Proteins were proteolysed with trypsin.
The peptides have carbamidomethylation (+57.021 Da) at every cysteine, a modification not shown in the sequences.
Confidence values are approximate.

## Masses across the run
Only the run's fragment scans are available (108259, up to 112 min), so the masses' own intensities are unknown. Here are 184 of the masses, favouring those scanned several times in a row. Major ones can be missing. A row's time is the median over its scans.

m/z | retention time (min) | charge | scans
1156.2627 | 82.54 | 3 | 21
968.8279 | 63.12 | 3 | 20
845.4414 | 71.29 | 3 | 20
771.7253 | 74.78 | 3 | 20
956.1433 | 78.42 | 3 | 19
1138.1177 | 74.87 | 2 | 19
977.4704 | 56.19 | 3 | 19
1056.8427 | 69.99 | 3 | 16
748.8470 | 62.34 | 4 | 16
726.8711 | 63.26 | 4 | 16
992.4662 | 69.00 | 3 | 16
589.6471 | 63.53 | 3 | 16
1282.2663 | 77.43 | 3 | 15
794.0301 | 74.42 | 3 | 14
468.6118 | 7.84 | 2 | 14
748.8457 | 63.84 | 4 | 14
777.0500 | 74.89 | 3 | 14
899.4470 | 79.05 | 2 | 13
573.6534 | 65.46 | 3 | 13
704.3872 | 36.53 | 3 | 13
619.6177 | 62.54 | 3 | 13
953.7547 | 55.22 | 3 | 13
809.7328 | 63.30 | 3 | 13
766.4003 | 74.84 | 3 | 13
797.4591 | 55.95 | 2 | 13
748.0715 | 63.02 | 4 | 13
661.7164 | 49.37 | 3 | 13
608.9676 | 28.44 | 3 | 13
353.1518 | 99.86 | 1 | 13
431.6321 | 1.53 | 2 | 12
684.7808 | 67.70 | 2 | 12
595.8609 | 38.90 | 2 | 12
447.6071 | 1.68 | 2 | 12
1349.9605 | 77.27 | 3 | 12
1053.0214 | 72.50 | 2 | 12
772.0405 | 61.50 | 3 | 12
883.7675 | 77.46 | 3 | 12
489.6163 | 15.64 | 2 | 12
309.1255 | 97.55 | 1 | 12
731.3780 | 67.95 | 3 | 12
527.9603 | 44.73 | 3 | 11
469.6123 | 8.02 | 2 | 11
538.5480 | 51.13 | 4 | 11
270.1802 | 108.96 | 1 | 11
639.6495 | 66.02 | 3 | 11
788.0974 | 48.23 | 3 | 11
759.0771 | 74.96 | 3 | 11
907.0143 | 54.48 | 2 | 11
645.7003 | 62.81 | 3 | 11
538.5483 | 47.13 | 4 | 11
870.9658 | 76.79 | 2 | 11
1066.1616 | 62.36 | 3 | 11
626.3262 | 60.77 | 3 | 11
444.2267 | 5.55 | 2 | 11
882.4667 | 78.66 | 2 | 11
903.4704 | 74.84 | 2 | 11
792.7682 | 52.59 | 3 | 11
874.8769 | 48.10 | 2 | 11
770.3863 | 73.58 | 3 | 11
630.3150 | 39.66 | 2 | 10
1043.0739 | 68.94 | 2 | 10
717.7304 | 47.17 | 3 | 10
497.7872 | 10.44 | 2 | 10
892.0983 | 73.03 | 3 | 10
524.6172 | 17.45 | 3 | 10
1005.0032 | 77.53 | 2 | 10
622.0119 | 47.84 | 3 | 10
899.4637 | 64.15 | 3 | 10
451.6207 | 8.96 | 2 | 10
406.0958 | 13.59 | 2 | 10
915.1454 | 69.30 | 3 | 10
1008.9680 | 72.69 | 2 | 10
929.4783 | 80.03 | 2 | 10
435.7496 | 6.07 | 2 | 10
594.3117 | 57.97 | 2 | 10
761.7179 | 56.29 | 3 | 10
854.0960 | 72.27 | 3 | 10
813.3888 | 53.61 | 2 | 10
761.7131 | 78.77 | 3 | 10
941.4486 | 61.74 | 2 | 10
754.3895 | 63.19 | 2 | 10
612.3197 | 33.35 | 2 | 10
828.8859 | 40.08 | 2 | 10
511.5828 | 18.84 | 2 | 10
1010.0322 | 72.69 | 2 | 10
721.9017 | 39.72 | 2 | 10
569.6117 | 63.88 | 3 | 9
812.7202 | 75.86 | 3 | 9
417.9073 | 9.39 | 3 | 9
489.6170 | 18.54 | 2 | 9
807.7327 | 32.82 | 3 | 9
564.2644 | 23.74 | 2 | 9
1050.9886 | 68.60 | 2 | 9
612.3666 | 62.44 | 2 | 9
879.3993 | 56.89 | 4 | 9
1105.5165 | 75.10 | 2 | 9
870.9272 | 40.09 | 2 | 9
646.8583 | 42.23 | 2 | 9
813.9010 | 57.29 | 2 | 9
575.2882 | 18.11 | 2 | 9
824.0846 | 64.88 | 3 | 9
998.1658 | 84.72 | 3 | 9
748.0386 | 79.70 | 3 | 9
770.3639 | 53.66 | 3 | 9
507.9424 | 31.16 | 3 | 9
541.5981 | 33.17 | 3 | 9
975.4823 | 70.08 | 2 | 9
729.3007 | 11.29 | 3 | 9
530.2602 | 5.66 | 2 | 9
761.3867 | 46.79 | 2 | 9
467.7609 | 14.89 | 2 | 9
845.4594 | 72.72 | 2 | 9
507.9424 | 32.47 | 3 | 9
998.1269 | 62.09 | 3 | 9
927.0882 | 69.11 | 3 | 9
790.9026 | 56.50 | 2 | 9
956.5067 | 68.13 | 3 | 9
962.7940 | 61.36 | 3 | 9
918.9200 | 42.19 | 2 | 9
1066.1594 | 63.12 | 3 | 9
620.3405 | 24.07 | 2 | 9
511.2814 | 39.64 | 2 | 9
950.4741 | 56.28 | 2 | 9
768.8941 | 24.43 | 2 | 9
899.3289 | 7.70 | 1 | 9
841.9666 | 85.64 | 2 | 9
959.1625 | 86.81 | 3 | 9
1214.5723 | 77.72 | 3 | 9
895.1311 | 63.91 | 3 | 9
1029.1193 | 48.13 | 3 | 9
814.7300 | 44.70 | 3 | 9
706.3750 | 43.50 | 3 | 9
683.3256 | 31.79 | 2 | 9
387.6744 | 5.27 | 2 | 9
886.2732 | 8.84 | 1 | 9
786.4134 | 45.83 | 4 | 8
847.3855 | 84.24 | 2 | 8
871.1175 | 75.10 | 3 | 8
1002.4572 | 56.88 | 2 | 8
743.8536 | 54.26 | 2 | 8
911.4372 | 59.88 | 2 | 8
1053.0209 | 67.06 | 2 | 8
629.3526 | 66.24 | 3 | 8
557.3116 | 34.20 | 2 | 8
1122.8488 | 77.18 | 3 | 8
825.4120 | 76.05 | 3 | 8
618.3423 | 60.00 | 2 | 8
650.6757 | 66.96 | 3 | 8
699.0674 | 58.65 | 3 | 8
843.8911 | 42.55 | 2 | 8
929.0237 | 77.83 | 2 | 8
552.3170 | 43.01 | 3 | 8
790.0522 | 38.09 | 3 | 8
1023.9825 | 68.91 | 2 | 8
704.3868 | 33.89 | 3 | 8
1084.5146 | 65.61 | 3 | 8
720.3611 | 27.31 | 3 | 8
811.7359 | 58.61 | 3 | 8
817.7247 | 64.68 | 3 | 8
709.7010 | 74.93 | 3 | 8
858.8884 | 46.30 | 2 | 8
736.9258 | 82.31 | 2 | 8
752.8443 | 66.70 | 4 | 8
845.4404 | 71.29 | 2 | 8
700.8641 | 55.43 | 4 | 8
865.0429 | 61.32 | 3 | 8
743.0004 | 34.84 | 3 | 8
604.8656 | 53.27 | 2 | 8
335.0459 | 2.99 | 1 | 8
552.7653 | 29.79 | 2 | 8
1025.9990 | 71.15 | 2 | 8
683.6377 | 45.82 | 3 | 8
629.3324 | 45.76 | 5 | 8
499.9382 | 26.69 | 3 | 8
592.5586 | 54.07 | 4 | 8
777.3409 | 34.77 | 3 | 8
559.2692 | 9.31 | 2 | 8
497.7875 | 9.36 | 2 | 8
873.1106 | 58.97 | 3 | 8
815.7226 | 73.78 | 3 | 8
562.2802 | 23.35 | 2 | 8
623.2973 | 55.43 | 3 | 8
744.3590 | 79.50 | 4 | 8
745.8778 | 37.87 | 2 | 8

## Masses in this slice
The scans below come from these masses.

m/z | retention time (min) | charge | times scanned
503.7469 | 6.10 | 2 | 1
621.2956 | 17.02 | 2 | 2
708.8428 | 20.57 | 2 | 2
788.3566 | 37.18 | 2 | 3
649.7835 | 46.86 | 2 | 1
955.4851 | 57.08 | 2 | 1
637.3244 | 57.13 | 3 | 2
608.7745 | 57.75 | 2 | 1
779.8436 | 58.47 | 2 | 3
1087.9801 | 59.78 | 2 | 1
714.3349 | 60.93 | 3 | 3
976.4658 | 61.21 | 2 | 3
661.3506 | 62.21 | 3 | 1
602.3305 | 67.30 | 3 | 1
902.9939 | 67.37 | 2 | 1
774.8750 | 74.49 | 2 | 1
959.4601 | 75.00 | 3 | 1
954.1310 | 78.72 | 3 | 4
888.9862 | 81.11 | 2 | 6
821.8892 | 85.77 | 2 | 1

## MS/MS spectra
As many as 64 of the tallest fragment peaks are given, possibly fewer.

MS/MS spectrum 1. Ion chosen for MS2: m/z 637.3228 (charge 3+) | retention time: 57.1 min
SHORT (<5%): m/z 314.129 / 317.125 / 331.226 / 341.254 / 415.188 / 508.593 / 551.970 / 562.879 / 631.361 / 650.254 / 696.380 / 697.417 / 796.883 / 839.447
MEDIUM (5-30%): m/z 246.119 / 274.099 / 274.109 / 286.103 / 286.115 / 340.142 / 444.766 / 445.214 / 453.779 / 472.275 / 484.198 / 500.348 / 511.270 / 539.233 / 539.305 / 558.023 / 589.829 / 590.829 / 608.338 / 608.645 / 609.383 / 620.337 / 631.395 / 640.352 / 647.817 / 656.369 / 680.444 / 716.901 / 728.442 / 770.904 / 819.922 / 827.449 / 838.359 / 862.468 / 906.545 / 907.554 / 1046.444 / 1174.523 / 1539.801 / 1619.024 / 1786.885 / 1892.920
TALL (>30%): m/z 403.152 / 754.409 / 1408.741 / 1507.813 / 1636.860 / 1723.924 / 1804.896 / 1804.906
Best match: SWEVETTGNPLSHAILR
Certainty: secure, 99%
Peak annotations:
m/z 246.12: a2
m/z 403.15: b3
m/z 444.77: y8-H2O++
m/z 453.78: y8++
m/z 539.31: y10++
m/z 589.83: y11++
m/z 609.38: y5
m/z 631.36: y12-H2O++
m/z 640.35: y12++
m/z 754.41: y14++
m/z 906.55: y8
m/z 1408.74: y13
m/z 1507.81: y14
m/z 1636.86: y15
m/z 1804.91: y16-H2O

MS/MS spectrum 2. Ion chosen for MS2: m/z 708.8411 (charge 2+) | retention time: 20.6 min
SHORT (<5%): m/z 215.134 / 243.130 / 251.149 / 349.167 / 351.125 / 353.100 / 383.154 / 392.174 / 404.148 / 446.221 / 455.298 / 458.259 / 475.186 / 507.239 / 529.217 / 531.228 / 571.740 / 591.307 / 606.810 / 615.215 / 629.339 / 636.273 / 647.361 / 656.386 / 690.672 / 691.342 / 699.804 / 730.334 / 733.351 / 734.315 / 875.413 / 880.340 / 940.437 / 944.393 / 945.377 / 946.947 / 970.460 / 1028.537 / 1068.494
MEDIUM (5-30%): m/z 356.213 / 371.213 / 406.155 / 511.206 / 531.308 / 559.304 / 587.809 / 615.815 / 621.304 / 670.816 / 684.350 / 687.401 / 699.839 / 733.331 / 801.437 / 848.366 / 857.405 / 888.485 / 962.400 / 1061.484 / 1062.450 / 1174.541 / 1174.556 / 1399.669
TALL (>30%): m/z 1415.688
Best match: EIIVNDPETGDSK
Certainty: secure, 99%
Peak annotations:
m/z 215.13: a2
m/z 243.13: b2
m/z 349.17: y3
m/z 356.21: b3
m/z 507.24: y5
m/z 531.23: y10++
m/z 636.27: y6
m/z 684.35: b6
m/z 699.84: parent-H2O++
m/z 733.33: y7
m/z 848.37: y8
m/z 944.39: y9-H2O
m/z 945.38: y9-NH3
m/z 962.40: y9
m/z 1061.48: y10
m/z 1068.49: b10
m/z 1174.56: y11

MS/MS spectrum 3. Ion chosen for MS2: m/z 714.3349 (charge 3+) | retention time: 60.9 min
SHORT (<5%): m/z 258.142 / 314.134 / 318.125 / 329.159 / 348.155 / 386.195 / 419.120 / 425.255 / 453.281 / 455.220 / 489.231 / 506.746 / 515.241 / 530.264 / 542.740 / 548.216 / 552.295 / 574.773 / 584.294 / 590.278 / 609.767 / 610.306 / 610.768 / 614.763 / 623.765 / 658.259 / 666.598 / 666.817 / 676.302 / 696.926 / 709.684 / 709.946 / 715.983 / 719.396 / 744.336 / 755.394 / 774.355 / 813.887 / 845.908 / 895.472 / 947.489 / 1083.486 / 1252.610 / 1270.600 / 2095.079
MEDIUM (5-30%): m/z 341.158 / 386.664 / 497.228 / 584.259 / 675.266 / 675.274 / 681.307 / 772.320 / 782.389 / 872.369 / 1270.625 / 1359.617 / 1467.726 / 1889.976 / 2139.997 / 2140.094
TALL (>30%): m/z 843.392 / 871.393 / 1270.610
Best match: AGKEECPVPDYLTEYLEK
Certainty: probable, 90%
Peak annotations:
m/z 258.14: y2-H2O
m/z 386.20: b4
m/z 386.66: b7++
m/z 419.12: internal-EEC
m/z 489.23: internal-PDYL
m/z 497.23: b5-H2O
m/z 515.24: b5
m/z 552.30: y4
m/z 590.28: internal-PDYLT
m/z 614.76: b11-H2O++
m/z 623.77: b11++
m/z 658.26: b6-NH3
m/z 675.27: b6
m/z 744.34: a7
m/z 772.32: b7
m/z 782.39: y6
m/z 813.89: y13++
m/z 871.39: b8
m/z 895.47: y7
m/z 1083.49: b10
m/z 1252.61: y10-H2O
m/z 1270.63: y10
m/z 1359.62: b12

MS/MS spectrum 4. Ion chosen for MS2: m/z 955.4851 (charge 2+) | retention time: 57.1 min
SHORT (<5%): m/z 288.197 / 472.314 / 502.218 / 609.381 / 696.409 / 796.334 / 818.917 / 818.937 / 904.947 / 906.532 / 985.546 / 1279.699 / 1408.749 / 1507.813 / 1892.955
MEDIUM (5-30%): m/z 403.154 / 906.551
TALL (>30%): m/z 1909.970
The same neutral mass as scan 1, at another charge and at about the same time. Shared peaks include that scan's b3, y5, y8, y13 and y14.
Best match: SWEVETTGNPLSHAILR
Certainty: probable, 90%
Peak annotations:
m/z 288.20: y2
m/z 403.15: b3
m/z 472.31: y4
m/z 502.22: b4
m/z 609.38: y5
m/z 696.41: y6
m/z 818.94: y15++
m/z 906.55: y8
m/z 1279.70: y12
m/z 1408.75: y13
m/z 1507.81: y14
m/z 1909.97: parent

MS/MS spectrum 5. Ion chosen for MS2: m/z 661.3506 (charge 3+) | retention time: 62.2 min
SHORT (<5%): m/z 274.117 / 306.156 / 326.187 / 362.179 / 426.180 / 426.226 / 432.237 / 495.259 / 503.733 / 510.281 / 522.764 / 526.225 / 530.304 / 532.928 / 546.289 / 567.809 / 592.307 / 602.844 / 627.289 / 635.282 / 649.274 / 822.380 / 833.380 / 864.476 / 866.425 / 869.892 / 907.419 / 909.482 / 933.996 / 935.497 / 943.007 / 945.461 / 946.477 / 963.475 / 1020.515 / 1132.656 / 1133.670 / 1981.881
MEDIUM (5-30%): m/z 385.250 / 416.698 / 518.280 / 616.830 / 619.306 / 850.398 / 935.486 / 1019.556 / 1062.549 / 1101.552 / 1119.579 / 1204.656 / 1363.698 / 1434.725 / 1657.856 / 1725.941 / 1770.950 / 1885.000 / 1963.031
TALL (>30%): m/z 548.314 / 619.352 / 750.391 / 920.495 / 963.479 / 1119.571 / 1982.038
Best match: PNITGHTELVGLMAYPIR
Certainty: secure, 99%
Peak annotations:
m/z 385.25: y3
m/z 416.70: b8-H2O++
m/z 426.23: b4
m/z 432.24: y7++
m/z 510.28: y9++
m/z 522.76: b10-H2O++
m/z 530.30: y4-H2O
m/z 548.31: y4
m/z 616.83: b12++
m/z 619.35: y5
m/z 750.39: y6
m/z 833.38: b8-NH3
m/z 850.40: b8
m/z 920.50: y8
m/z 934.00: y17-H2O++
m/z 935.49: a9
m/z 943.01: y17++
m/z 945.46: b9-H2O
m/z 946.48: b9-NH3
m/z 963.48: b9
m/z 1019.56: y9
m/z 1062.55: b10
m/z 1101.55: b11-H2O
m/z 1119.58: b11
m/z 1132.66: y10
m/z 1363.70: b13
m/z 1434.73: b14
m/z 1657.86: y15
m/z 1770.95: y16
m/z 1885.00: y17
m/z 1982.04: parent

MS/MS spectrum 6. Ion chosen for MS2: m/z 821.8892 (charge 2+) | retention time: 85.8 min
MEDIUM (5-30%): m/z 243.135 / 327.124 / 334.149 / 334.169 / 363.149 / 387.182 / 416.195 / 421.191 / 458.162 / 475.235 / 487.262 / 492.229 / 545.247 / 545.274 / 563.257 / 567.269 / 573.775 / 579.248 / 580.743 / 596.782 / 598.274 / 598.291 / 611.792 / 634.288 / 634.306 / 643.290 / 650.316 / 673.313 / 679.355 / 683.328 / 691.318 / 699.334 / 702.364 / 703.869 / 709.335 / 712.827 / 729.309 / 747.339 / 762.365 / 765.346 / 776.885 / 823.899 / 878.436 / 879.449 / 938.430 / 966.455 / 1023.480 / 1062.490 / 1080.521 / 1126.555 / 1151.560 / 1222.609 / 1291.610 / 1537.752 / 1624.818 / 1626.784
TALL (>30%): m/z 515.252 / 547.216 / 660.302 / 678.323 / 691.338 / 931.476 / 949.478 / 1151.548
Best match: VAGTWYSLAMAASDIS
Certainty: secure, 99%
Peak annotations:
m/z 416.20: internal-AGTW
m/z 421.19: y4
m/z 487.26: a5
m/z 492.23: y5
m/z 515.25: b5
m/z 545.25: y6-H2O
m/z 563.26: y6
m/z 660.30: b6-H2O
m/z 678.32: b6
m/z 747.34: b7-H2O
m/z 765.35: b7
m/z 878.44: b8
m/z 931.48: b9-H2O
m/z 949.48: b9
m/z 1062.49: b10-H2O
m/z 1080.52: b10
m/z 1151.56: b11
m/z 1222.61: b12
m/z 1291.61: b13-H2O
m/z 1537.75: b15

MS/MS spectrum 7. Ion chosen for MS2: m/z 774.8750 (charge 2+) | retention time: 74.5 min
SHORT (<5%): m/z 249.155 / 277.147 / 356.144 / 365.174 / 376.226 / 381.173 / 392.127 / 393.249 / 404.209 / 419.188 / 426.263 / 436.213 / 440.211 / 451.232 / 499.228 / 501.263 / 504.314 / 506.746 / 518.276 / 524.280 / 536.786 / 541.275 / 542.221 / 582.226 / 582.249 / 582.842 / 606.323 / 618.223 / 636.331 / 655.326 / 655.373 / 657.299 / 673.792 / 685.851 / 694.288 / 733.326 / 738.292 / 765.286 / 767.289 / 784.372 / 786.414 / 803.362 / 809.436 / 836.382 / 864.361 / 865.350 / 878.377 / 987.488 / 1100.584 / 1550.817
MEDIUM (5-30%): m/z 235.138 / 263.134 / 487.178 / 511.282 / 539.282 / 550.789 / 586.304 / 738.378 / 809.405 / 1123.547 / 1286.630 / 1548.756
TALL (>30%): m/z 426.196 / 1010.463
Best match: YVYLPEEMMFVK
Certainty: secure, 99%
Peak annotations:
m/z 263.13: b2
m/z 356.14: internal-PEE
m/z 376.23: y3-NH3
m/z 392.13: internal-EMM
m/z 393.25: y3
m/z 426.20: b3
m/z 524.28: y4
m/z 539.28: b4
m/z 618.22: internal-PEEMM
m/z 636.33: b5
m/z 655.33: y5
m/z 765.29: internal-PEEMMF
m/z 784.37: y6
m/z 1010.46: y8
m/z 1123.55: y9
m/z 1286.63: y10

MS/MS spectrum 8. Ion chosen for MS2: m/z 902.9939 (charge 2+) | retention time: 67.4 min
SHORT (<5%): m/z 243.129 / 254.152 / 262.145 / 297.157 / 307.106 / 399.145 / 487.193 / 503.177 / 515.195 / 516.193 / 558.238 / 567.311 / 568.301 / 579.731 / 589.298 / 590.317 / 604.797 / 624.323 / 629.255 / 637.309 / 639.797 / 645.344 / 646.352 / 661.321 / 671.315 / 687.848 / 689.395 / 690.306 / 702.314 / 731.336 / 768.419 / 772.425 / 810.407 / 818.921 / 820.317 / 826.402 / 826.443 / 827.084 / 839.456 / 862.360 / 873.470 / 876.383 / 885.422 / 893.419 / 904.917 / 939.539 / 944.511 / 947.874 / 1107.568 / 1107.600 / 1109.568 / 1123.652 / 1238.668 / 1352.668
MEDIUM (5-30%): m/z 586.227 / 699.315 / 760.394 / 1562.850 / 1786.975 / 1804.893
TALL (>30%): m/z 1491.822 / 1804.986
Best match: ELAPGVDALLHVSQISR
Certainty: secure, 99%
Peak annotations:
m/z 243.13: b2
m/z 262.15: y2
m/z 567.31: b6
m/z 590.32: y5
m/z 689.40: y6
m/z 772.43: b15++
m/z 826.44: y7
m/z 939.54: y8
m/z 1123.65: y10
m/z 1238.67: y11
m/z 1491.82: y14
m/z 1562.85: y15
m/z 1804.99: parent

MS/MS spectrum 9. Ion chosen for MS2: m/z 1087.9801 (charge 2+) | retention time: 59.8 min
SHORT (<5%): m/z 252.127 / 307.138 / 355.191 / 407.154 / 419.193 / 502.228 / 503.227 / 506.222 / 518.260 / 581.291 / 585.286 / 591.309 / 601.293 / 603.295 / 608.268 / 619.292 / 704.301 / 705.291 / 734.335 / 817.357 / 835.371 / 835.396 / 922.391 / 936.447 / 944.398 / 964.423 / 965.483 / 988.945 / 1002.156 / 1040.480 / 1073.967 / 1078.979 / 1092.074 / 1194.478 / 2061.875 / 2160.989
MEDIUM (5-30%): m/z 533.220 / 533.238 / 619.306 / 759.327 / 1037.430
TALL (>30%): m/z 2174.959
Best match: ISSMTVDTFGVDYPEPEKC
Certainty: secure, 99%
Peak annotations:
m/z 307.14: y2
m/z 407.15: internal-SSMT
m/z 419.19: b4
m/z 502.23: b5-H2O
m/z 533.24: y4
m/z 581.29: internal-PEPEK
m/z 591.31: a6
m/z 601.29: b6-H2O
m/z 619.31: b6
m/z 734.34: b7
m/z 759.33: y6
m/z 817.36: b8-H2O
m/z 835.40: b8
m/z 922.39: y7
m/z 944.40: y16++
m/z 964.42: b9-H2O
m/z 1037.43: y8
m/z 1078.98: parent-H2O++
m/z 2061.88: y18
m/z 2174.96: parent

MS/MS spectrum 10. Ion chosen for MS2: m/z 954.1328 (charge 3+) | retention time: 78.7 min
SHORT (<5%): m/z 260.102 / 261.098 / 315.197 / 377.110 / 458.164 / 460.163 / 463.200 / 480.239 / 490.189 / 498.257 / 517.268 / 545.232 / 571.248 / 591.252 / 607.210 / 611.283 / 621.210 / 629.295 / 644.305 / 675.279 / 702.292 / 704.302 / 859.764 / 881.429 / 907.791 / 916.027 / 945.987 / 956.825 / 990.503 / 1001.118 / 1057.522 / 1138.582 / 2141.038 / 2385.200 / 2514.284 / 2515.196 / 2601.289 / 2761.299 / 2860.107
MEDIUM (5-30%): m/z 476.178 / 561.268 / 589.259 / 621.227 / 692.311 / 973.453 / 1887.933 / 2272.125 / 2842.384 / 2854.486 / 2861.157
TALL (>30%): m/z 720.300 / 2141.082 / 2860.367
Best match: VCSELMPGVPQVAVFDTAFHQTMPAK
Certainty: probable, 90%
Peak annotations:
m/z 260.10: b2
m/z 315.20: y3
m/z 377.11: internal-CSE
m/z 458.16: b4-H2O
m/z 476.18: b4
m/z 480.24: y8++
m/z 561.27: a5
m/z 571.25: b5-H2O
m/z 589.26: b5
m/z 692.31: a6
m/z 702.29: b6-H2O
m/z 720.30: b6
m/z 973.45: b9
m/z 1887.93: y17
m/z 2141.08: y20
m/z 2272.13: y21
m/z 2385.20: y22
m/z 2514.28: y23
m/z 2601.29: y24
m/z 2761.30: y25
m/z 2860.37: parent

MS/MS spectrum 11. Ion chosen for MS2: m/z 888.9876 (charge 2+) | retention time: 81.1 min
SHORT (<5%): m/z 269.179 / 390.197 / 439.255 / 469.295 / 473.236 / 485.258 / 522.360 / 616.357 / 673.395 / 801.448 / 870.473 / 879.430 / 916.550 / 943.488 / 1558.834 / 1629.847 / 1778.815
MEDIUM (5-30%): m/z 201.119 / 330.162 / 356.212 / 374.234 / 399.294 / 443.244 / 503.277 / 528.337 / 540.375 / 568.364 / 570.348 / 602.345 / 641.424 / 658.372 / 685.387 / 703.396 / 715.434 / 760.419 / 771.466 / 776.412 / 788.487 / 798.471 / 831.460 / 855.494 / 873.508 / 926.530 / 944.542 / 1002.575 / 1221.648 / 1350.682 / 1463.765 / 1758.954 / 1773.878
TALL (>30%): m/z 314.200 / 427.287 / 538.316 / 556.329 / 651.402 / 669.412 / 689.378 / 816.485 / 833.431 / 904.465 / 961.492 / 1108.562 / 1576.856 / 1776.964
Best match: no confident match

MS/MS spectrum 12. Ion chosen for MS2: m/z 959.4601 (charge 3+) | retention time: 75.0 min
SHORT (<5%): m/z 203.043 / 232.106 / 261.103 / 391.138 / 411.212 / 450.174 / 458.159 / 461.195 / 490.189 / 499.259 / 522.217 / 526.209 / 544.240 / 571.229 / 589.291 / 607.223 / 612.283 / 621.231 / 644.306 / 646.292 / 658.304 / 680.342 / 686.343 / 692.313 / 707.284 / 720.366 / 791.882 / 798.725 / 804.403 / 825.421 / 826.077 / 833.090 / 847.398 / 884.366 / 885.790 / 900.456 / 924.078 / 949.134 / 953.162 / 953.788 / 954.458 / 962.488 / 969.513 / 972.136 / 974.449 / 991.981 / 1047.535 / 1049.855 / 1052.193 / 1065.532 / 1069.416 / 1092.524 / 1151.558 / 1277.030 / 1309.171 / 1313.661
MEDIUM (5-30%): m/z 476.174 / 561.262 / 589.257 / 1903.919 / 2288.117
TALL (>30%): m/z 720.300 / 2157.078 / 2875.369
Against scan 10, this peptide measures about 15.98 Da heavier. Recurring here: that scan's b4, b5 and b6. Shifted by that mass: that scan's y17 to 1903.92, y20 to 2157.08, y21 to 2288.12.
Best match: VCSELMPGVPQVAVFDTAFHQTM[+15.9949]PAK
Certainty: uncertain, 60%
Could also be: something else (uncertain, 40%)
Peak annotations:
m/z 232.11: a2
m/z 458.16: b4-H2O
m/z 476.17: b4
m/z 490.19: internal-CSEL
m/z 561.26: a5
m/z 589.26: b5
m/z 720.30: b6
m/z 953.79: parent-NH3+++
m/z 1903.92: y17
m/z 2157.08: y20
m/z 2288.12: y21

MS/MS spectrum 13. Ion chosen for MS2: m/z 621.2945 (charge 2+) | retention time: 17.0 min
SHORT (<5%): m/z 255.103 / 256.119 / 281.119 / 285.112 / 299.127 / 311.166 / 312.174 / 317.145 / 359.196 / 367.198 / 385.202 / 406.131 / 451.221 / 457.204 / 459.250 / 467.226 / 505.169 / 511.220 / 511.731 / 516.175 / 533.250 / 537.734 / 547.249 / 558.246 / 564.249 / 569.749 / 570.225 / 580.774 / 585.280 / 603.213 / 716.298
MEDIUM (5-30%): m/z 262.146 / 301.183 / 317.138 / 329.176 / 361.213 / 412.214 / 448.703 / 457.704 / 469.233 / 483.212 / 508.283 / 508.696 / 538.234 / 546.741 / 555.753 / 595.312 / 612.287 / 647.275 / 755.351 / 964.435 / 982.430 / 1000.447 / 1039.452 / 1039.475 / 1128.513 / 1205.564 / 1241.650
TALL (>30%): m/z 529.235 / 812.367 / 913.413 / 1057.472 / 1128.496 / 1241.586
Best match: LAGSTGCSFVSR
Certainty: secure, 99%
Peak annotations:
m/z 262.15: y2
m/z 301.18: a4
m/z 311.17: b4-H2O
m/z 317.15: internal-AGST
m/z 329.18: b4
m/z 361.21: y3
m/z 412.21: b5-H2O
m/z 448.70: y8-NH3++
m/z 457.20: y8++
m/z 469.23: b6-H2O
m/z 508.28: y4
m/z 529.24: y10++
m/z 555.75: y11-H2O++
m/z 595.31: y5
m/z 612.29: parent-H2O++
m/z 647.28: b7
m/z 716.30: b8-H2O
m/z 755.35: y6
m/z 812.37: y7
m/z 913.41: y8
m/z 982.43: y9-H2O
m/z 1000.45: y9
m/z 1039.45: y10-H2O
m/z 1057.47: y10
m/z 1128.51: y11
m/z 1241.59: parent

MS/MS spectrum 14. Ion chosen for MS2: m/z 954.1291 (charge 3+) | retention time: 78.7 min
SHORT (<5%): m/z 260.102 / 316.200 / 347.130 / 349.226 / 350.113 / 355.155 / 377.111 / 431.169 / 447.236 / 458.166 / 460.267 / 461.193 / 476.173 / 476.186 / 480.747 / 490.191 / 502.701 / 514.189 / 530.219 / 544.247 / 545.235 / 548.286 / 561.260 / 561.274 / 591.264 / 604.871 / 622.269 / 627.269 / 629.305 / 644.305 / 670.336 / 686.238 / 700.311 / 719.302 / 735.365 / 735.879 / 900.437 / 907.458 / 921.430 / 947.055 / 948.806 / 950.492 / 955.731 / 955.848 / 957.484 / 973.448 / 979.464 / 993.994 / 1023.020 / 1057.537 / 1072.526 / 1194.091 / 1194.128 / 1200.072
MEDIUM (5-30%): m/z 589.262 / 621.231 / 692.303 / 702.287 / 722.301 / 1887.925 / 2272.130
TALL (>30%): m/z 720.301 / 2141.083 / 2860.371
The same precursor as scan 10 and at about the same time. Recurring here: scan 10's b2, b4, b5, b6, b9, y17, y20 and y21.
Best match: VCSELMPGVPQVAVFDTAFHQTMPAK
Certainty: uncertain, 60%
Could also be: something else (uncertain, 40%)
Peak annotations:
m/z 260.10: b2
m/z 347.13: b3
m/z 377.11: internal-CSE
m/z 458.17: b4-H2O
m/z 476.19: b4
m/z 490.19: internal-CSEL
m/z 589.26: b5
m/z 692.30: a6
m/z 702.29: b6-H2O
m/z 720.30: b6
m/z 973.45: b9
m/z 993.99: y18++
m/z 1887.93: y17
m/z 2141.08: y20
m/z 2272.13: y21
m/z 2860.37: parent

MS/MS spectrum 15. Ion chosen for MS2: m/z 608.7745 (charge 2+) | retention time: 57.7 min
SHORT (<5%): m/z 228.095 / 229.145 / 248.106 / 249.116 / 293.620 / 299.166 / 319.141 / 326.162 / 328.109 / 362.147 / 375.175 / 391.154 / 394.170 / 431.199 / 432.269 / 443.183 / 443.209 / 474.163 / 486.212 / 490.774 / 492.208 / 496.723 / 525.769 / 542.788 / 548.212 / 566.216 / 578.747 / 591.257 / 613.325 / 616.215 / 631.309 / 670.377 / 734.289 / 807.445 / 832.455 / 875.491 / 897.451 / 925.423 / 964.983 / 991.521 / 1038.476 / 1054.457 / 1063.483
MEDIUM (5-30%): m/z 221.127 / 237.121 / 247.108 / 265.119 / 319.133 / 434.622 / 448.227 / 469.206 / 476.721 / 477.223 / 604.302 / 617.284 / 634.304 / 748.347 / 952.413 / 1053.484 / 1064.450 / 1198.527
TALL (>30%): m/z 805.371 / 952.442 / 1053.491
Best match: YTFGNWWSR
Certainty: secure, 99%
Peak annotations:
m/z 237.12: a2
m/z 247.11: b2-H2O
m/z 265.12: b2
m/z 319.14: internal-FGN
m/z 394.17: b3-H2O
m/z 431.20: y3-NH3
m/z 448.23: y3
m/z 469.21: b4
m/z 476.72: y7++
m/z 566.22: b5-NH3
m/z 617.28: y4-NH3
m/z 634.30: y4
m/z 748.35: y5
m/z 805.37: y6
m/z 952.44: y7
m/z 1053.49: y8

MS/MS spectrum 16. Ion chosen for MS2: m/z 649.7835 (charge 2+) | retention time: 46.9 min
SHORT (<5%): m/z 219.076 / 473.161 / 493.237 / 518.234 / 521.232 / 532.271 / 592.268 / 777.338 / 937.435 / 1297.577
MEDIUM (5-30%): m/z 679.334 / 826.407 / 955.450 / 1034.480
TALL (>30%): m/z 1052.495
Best match: DMPEFFQQEK
Certainty: secure, 99%
Peak annotations:
m/z 219.08: a2
m/z 473.16: b4
m/z 518.23: y8-NH3++
m/z 521.23: internal-PEFF
m/z 532.27: y4
m/z 592.27: y9++
m/z 679.33: y5
m/z 826.41: y6
m/z 937.44: y7-H2O
m/z 955.45: y7
m/z 1034.48: y8-H2O
m/z 1052.50: y8

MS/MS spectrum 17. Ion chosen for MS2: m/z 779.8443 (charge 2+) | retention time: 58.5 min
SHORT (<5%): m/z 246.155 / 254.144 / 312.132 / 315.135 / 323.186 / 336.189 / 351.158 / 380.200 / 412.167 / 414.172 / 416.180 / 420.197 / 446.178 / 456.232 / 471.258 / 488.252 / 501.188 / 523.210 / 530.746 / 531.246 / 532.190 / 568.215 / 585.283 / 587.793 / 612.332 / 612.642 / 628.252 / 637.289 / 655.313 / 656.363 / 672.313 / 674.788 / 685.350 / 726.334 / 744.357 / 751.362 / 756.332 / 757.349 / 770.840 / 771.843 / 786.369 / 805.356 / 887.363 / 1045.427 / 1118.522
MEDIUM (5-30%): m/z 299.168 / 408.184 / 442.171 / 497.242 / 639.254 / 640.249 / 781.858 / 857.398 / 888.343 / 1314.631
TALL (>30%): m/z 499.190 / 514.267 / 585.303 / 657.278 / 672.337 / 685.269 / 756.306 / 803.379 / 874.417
Best match: [-17.0265]-QLGCGWAMSAPGNAR
Certainty: secure, 99%
Peak annotations:
m/z 246.16: y2
m/z 254.14: a3
m/z 442.17: b4
m/z 446.18: internal-GWAM
m/z 497.24: y5-NH3
m/z 499.19: b5
m/z 514.27: y5
m/z 530.75: y10++
m/z 531.25: y10++ isotope
m/z 585.30: y6
m/z 655.31: y7-NH3
m/z 657.28: a6
m/z 672.34: y7
m/z 685.27: b6
m/z 756.31: b7
m/z 770.84: parent-H2O++
m/z 786.37: y8-NH3
m/z 803.38: y8
m/z 857.40: y9-NH3
m/z 874.42: y9
m/z 887.36: b8
m/z 1045.43: b10

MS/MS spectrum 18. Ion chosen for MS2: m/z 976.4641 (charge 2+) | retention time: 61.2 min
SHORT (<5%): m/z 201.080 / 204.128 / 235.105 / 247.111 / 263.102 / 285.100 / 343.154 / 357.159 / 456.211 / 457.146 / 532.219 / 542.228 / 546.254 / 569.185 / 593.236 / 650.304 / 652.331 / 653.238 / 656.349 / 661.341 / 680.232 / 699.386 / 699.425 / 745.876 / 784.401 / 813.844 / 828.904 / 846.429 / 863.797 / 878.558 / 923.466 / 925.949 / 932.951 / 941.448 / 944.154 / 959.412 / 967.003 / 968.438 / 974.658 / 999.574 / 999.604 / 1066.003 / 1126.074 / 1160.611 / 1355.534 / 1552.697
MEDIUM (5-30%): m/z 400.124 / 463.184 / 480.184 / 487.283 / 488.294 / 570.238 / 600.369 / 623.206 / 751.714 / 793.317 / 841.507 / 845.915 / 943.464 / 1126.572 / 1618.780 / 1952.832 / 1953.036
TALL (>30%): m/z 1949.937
Best match: DFAECGLCGTAAVISPVGK
Certainty: secure, 99%
Peak annotations:
m/z 235.11: a2
m/z 263.10: b2
m/z 463.18: b4
m/z 487.28: y5
m/z 600.37: y6
m/z 623.21: b5
m/z 656.35: y14-H2O++
m/z 680.23: b6
m/z 793.32: b7
m/z 841.51: y9
m/z 999.57: y11
m/z 1552.70: b15
m/z 1618.78: y16

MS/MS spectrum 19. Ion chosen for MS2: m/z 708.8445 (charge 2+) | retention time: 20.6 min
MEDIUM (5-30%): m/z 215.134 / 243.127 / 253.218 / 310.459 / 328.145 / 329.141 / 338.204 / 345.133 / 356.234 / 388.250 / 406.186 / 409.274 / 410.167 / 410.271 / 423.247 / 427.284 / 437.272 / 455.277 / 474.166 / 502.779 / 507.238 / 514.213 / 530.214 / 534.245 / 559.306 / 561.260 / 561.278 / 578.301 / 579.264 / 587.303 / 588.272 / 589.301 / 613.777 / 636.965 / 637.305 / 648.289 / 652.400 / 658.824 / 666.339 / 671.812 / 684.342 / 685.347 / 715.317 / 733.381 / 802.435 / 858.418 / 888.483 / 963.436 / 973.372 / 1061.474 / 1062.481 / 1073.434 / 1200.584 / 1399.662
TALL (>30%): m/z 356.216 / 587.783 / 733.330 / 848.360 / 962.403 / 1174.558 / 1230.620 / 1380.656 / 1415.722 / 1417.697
Same precursor as scan 2 and at about the same time. Recurring here: scan 2's b3, y5, y7, y8, y9, y10 and y11.
Best match: EIIVNDPETGDSK
Certainty: secure, 99%
Peak annotations:
m/z 338.20: b3-H2O
m/z 356.22: b3
m/z 406.19: y4
m/z 437.27: b4-H2O
m/z 507.24: y5
m/z 579.26: y11-NH3++
m/z 587.78: y11++
m/z 666.34: b6-H2O
m/z 715.32: y7-H2O
m/z 733.33: y7
m/z 848.36: y8
m/z 962.40: y9
m/z 1061.47: y10
m/z 1062.48: y10 isotope
m/z 1174.56: y11

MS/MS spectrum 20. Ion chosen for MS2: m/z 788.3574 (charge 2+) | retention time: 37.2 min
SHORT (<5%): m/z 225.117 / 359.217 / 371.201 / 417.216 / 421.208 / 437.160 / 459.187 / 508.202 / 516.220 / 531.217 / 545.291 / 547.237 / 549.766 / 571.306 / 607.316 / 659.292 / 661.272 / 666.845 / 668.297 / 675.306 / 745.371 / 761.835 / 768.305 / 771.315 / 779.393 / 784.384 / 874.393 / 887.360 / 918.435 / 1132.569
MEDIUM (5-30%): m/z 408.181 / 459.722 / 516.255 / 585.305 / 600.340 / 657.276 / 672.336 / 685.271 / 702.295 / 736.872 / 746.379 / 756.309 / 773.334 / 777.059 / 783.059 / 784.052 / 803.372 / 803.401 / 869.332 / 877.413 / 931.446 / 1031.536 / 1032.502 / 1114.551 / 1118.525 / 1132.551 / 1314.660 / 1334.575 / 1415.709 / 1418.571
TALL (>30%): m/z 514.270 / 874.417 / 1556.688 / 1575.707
Compared with scan 17, this peptide measures about 17.03 Da heavier. Shared peaks include scan 17's y5, y6, y7, y8 and y9. Shifted by that mass: that scan's b5 to 516.22, b6 to 702.30, b7 to 773.33.
Best match: QLGCGWAMSAPGNAR
Certainty: secure, 99%
Peak annotations:
m/z 417.22: y4
m/z 514.27: y5
m/z 516.22: b5
m/z 585.31: y6
m/z 672.34: y7
m/z 685.27: b6-NH3
m/z 702.30: b6
m/z 756.31: b7-NH3
m/z 773.33: b7
m/z 803.37: y8
m/z 874.42: y9
m/z 1334.58: y13
m/z 1575.71: parent

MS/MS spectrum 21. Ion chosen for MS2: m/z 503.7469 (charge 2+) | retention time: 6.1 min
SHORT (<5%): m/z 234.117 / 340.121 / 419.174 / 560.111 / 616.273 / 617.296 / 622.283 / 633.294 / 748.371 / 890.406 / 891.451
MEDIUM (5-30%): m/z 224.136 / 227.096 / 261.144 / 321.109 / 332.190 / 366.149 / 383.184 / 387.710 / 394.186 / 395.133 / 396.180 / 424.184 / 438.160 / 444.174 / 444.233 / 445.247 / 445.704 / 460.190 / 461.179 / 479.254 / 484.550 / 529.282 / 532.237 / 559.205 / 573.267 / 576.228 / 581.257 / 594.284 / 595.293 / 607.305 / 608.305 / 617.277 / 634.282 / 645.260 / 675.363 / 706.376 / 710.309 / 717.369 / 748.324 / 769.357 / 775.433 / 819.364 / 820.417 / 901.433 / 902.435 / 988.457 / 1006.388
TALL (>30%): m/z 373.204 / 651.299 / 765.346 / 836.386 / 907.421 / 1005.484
Best match: VAANGDFANK
Certainty: secure, 99%
Peak annotations:
m/z 224.14: b3-H2O
m/z 332.19: y3
m/z 383.18: y7++
m/z 396.18: b5-NH3
m/z 445.70: y9-NH3++
m/z 479.25: y4
m/z 594.28: y5
m/z 633.29: y6-H2O
m/z 634.28: y6-NH3
m/z 651.30: y6
m/z 748.32: y7-NH3
m/z 765.35: y7
m/z 819.36: y8-NH3
m/z 836.39: y8
m/z 890.41: y9-NH3
m/z 907.42: y9

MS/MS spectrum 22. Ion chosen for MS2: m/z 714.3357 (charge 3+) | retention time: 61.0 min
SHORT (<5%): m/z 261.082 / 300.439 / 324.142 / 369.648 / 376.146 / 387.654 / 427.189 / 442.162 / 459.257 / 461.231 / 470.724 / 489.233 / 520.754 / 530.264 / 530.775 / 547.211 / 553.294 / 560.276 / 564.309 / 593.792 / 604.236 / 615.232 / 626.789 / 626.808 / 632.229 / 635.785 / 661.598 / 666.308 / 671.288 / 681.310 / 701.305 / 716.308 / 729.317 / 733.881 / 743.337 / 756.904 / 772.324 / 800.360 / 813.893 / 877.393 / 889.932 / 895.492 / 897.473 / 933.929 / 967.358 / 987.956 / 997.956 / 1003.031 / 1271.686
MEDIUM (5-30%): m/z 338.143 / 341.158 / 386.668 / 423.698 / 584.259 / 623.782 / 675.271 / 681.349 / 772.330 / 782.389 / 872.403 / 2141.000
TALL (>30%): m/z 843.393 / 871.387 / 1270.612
Same precursor as scan 3 and at about the same time. Recurring here: that scan's b6, b7, b7++, b8, y6, y7, y10 and y13++.
Best match: AGKEECPVPDYLTEYLEK
Certainty: probable, 90%
Peak annotations:
m/z 338.14: b6++
m/z 386.67: b7++
m/z 489.23: internal-PDYL
m/z 623.78: b11++
m/z 626.81: y10-H2O++
m/z 675.27: b6
m/z 681.35: y5
m/z 733.88: y12++
m/z 772.33: b7
m/z 782.39: y6
m/z 813.89: y13++
m/z 871.39: b8
m/z 895.49: y7
m/z 933.93: y15-H2O++
m/z 997.96: b17++
m/z 1270.61: y10
m/z 2141.00: parent

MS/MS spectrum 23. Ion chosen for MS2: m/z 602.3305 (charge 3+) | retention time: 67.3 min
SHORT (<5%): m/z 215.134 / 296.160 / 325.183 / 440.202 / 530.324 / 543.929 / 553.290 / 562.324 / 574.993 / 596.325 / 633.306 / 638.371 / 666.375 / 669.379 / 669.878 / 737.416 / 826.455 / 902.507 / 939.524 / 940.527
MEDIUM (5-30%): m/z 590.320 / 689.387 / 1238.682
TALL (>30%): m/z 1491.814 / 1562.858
Same neutral mass as scan 8, at another charge and at about the same time. The peaks in common include scan 8's y5, y6, y7, y8, y11, y14 and y15.
Best match: ELAPGVDALLHVSQISR
Certainty: secure, 99%
Peak annotations:
m/z 215.13: a2
m/z 296.16: b3-H2O
m/z 325.18: internal-APGV
m/z 553.29: internal-PGVDAL
m/z 562.32: y10++
m/z 590.32: y5
m/z 596.33: parent-H2O+++
m/z 669.38: y12++
m/z 669.88: y12++ isotope
m/z 689.39: y6
m/z 737.42: y14-H2O++
m/z 826.46: y7
m/z 939.52: y8
m/z 940.53: y8 isotope
m/z 1238.68: y11
m/z 1491.81: y14
m/z 1562.86: y15

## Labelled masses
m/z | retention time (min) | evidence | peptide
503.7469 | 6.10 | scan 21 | VAANGDFANK
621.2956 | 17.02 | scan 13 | LAGSTGCSFVSR
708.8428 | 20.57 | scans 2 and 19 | EIIVNDPETGDSK
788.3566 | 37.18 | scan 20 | QLGCGWAMSAPGNAR
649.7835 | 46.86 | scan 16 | DMPEFFQQEK
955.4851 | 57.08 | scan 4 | SWEVETTGNPLSHAILR
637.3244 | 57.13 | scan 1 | SWEVETTGNPLSHAILR
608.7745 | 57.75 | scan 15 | YTFGNWWSR
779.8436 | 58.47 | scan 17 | [-17.0265]-QLGCGWAMSAPGNAR
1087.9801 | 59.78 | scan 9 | ISSMTVDTFGVDYPEPEKC
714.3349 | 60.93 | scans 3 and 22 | AGKEECPVPDYLTEYLEK
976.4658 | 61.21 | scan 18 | DFAECGLCGTAAVISPVGK
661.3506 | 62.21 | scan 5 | PNITGHTELVGLMAYPIR
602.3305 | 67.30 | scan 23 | ELAPGVDALLHVSQISR
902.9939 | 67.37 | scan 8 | ELAPGVDALLHVSQISR
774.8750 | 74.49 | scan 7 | YVYLPEEMMFVK
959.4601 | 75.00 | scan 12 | VCSELMPGVPQVAVFDTAFHQTM[+15.9949]PAK (uncertain)
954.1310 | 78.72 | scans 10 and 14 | VCSELMPGVPQVAVFDTAFHQTMPAK
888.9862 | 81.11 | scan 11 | unassigned
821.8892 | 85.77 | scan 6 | VAGTWYSLAMAASDIS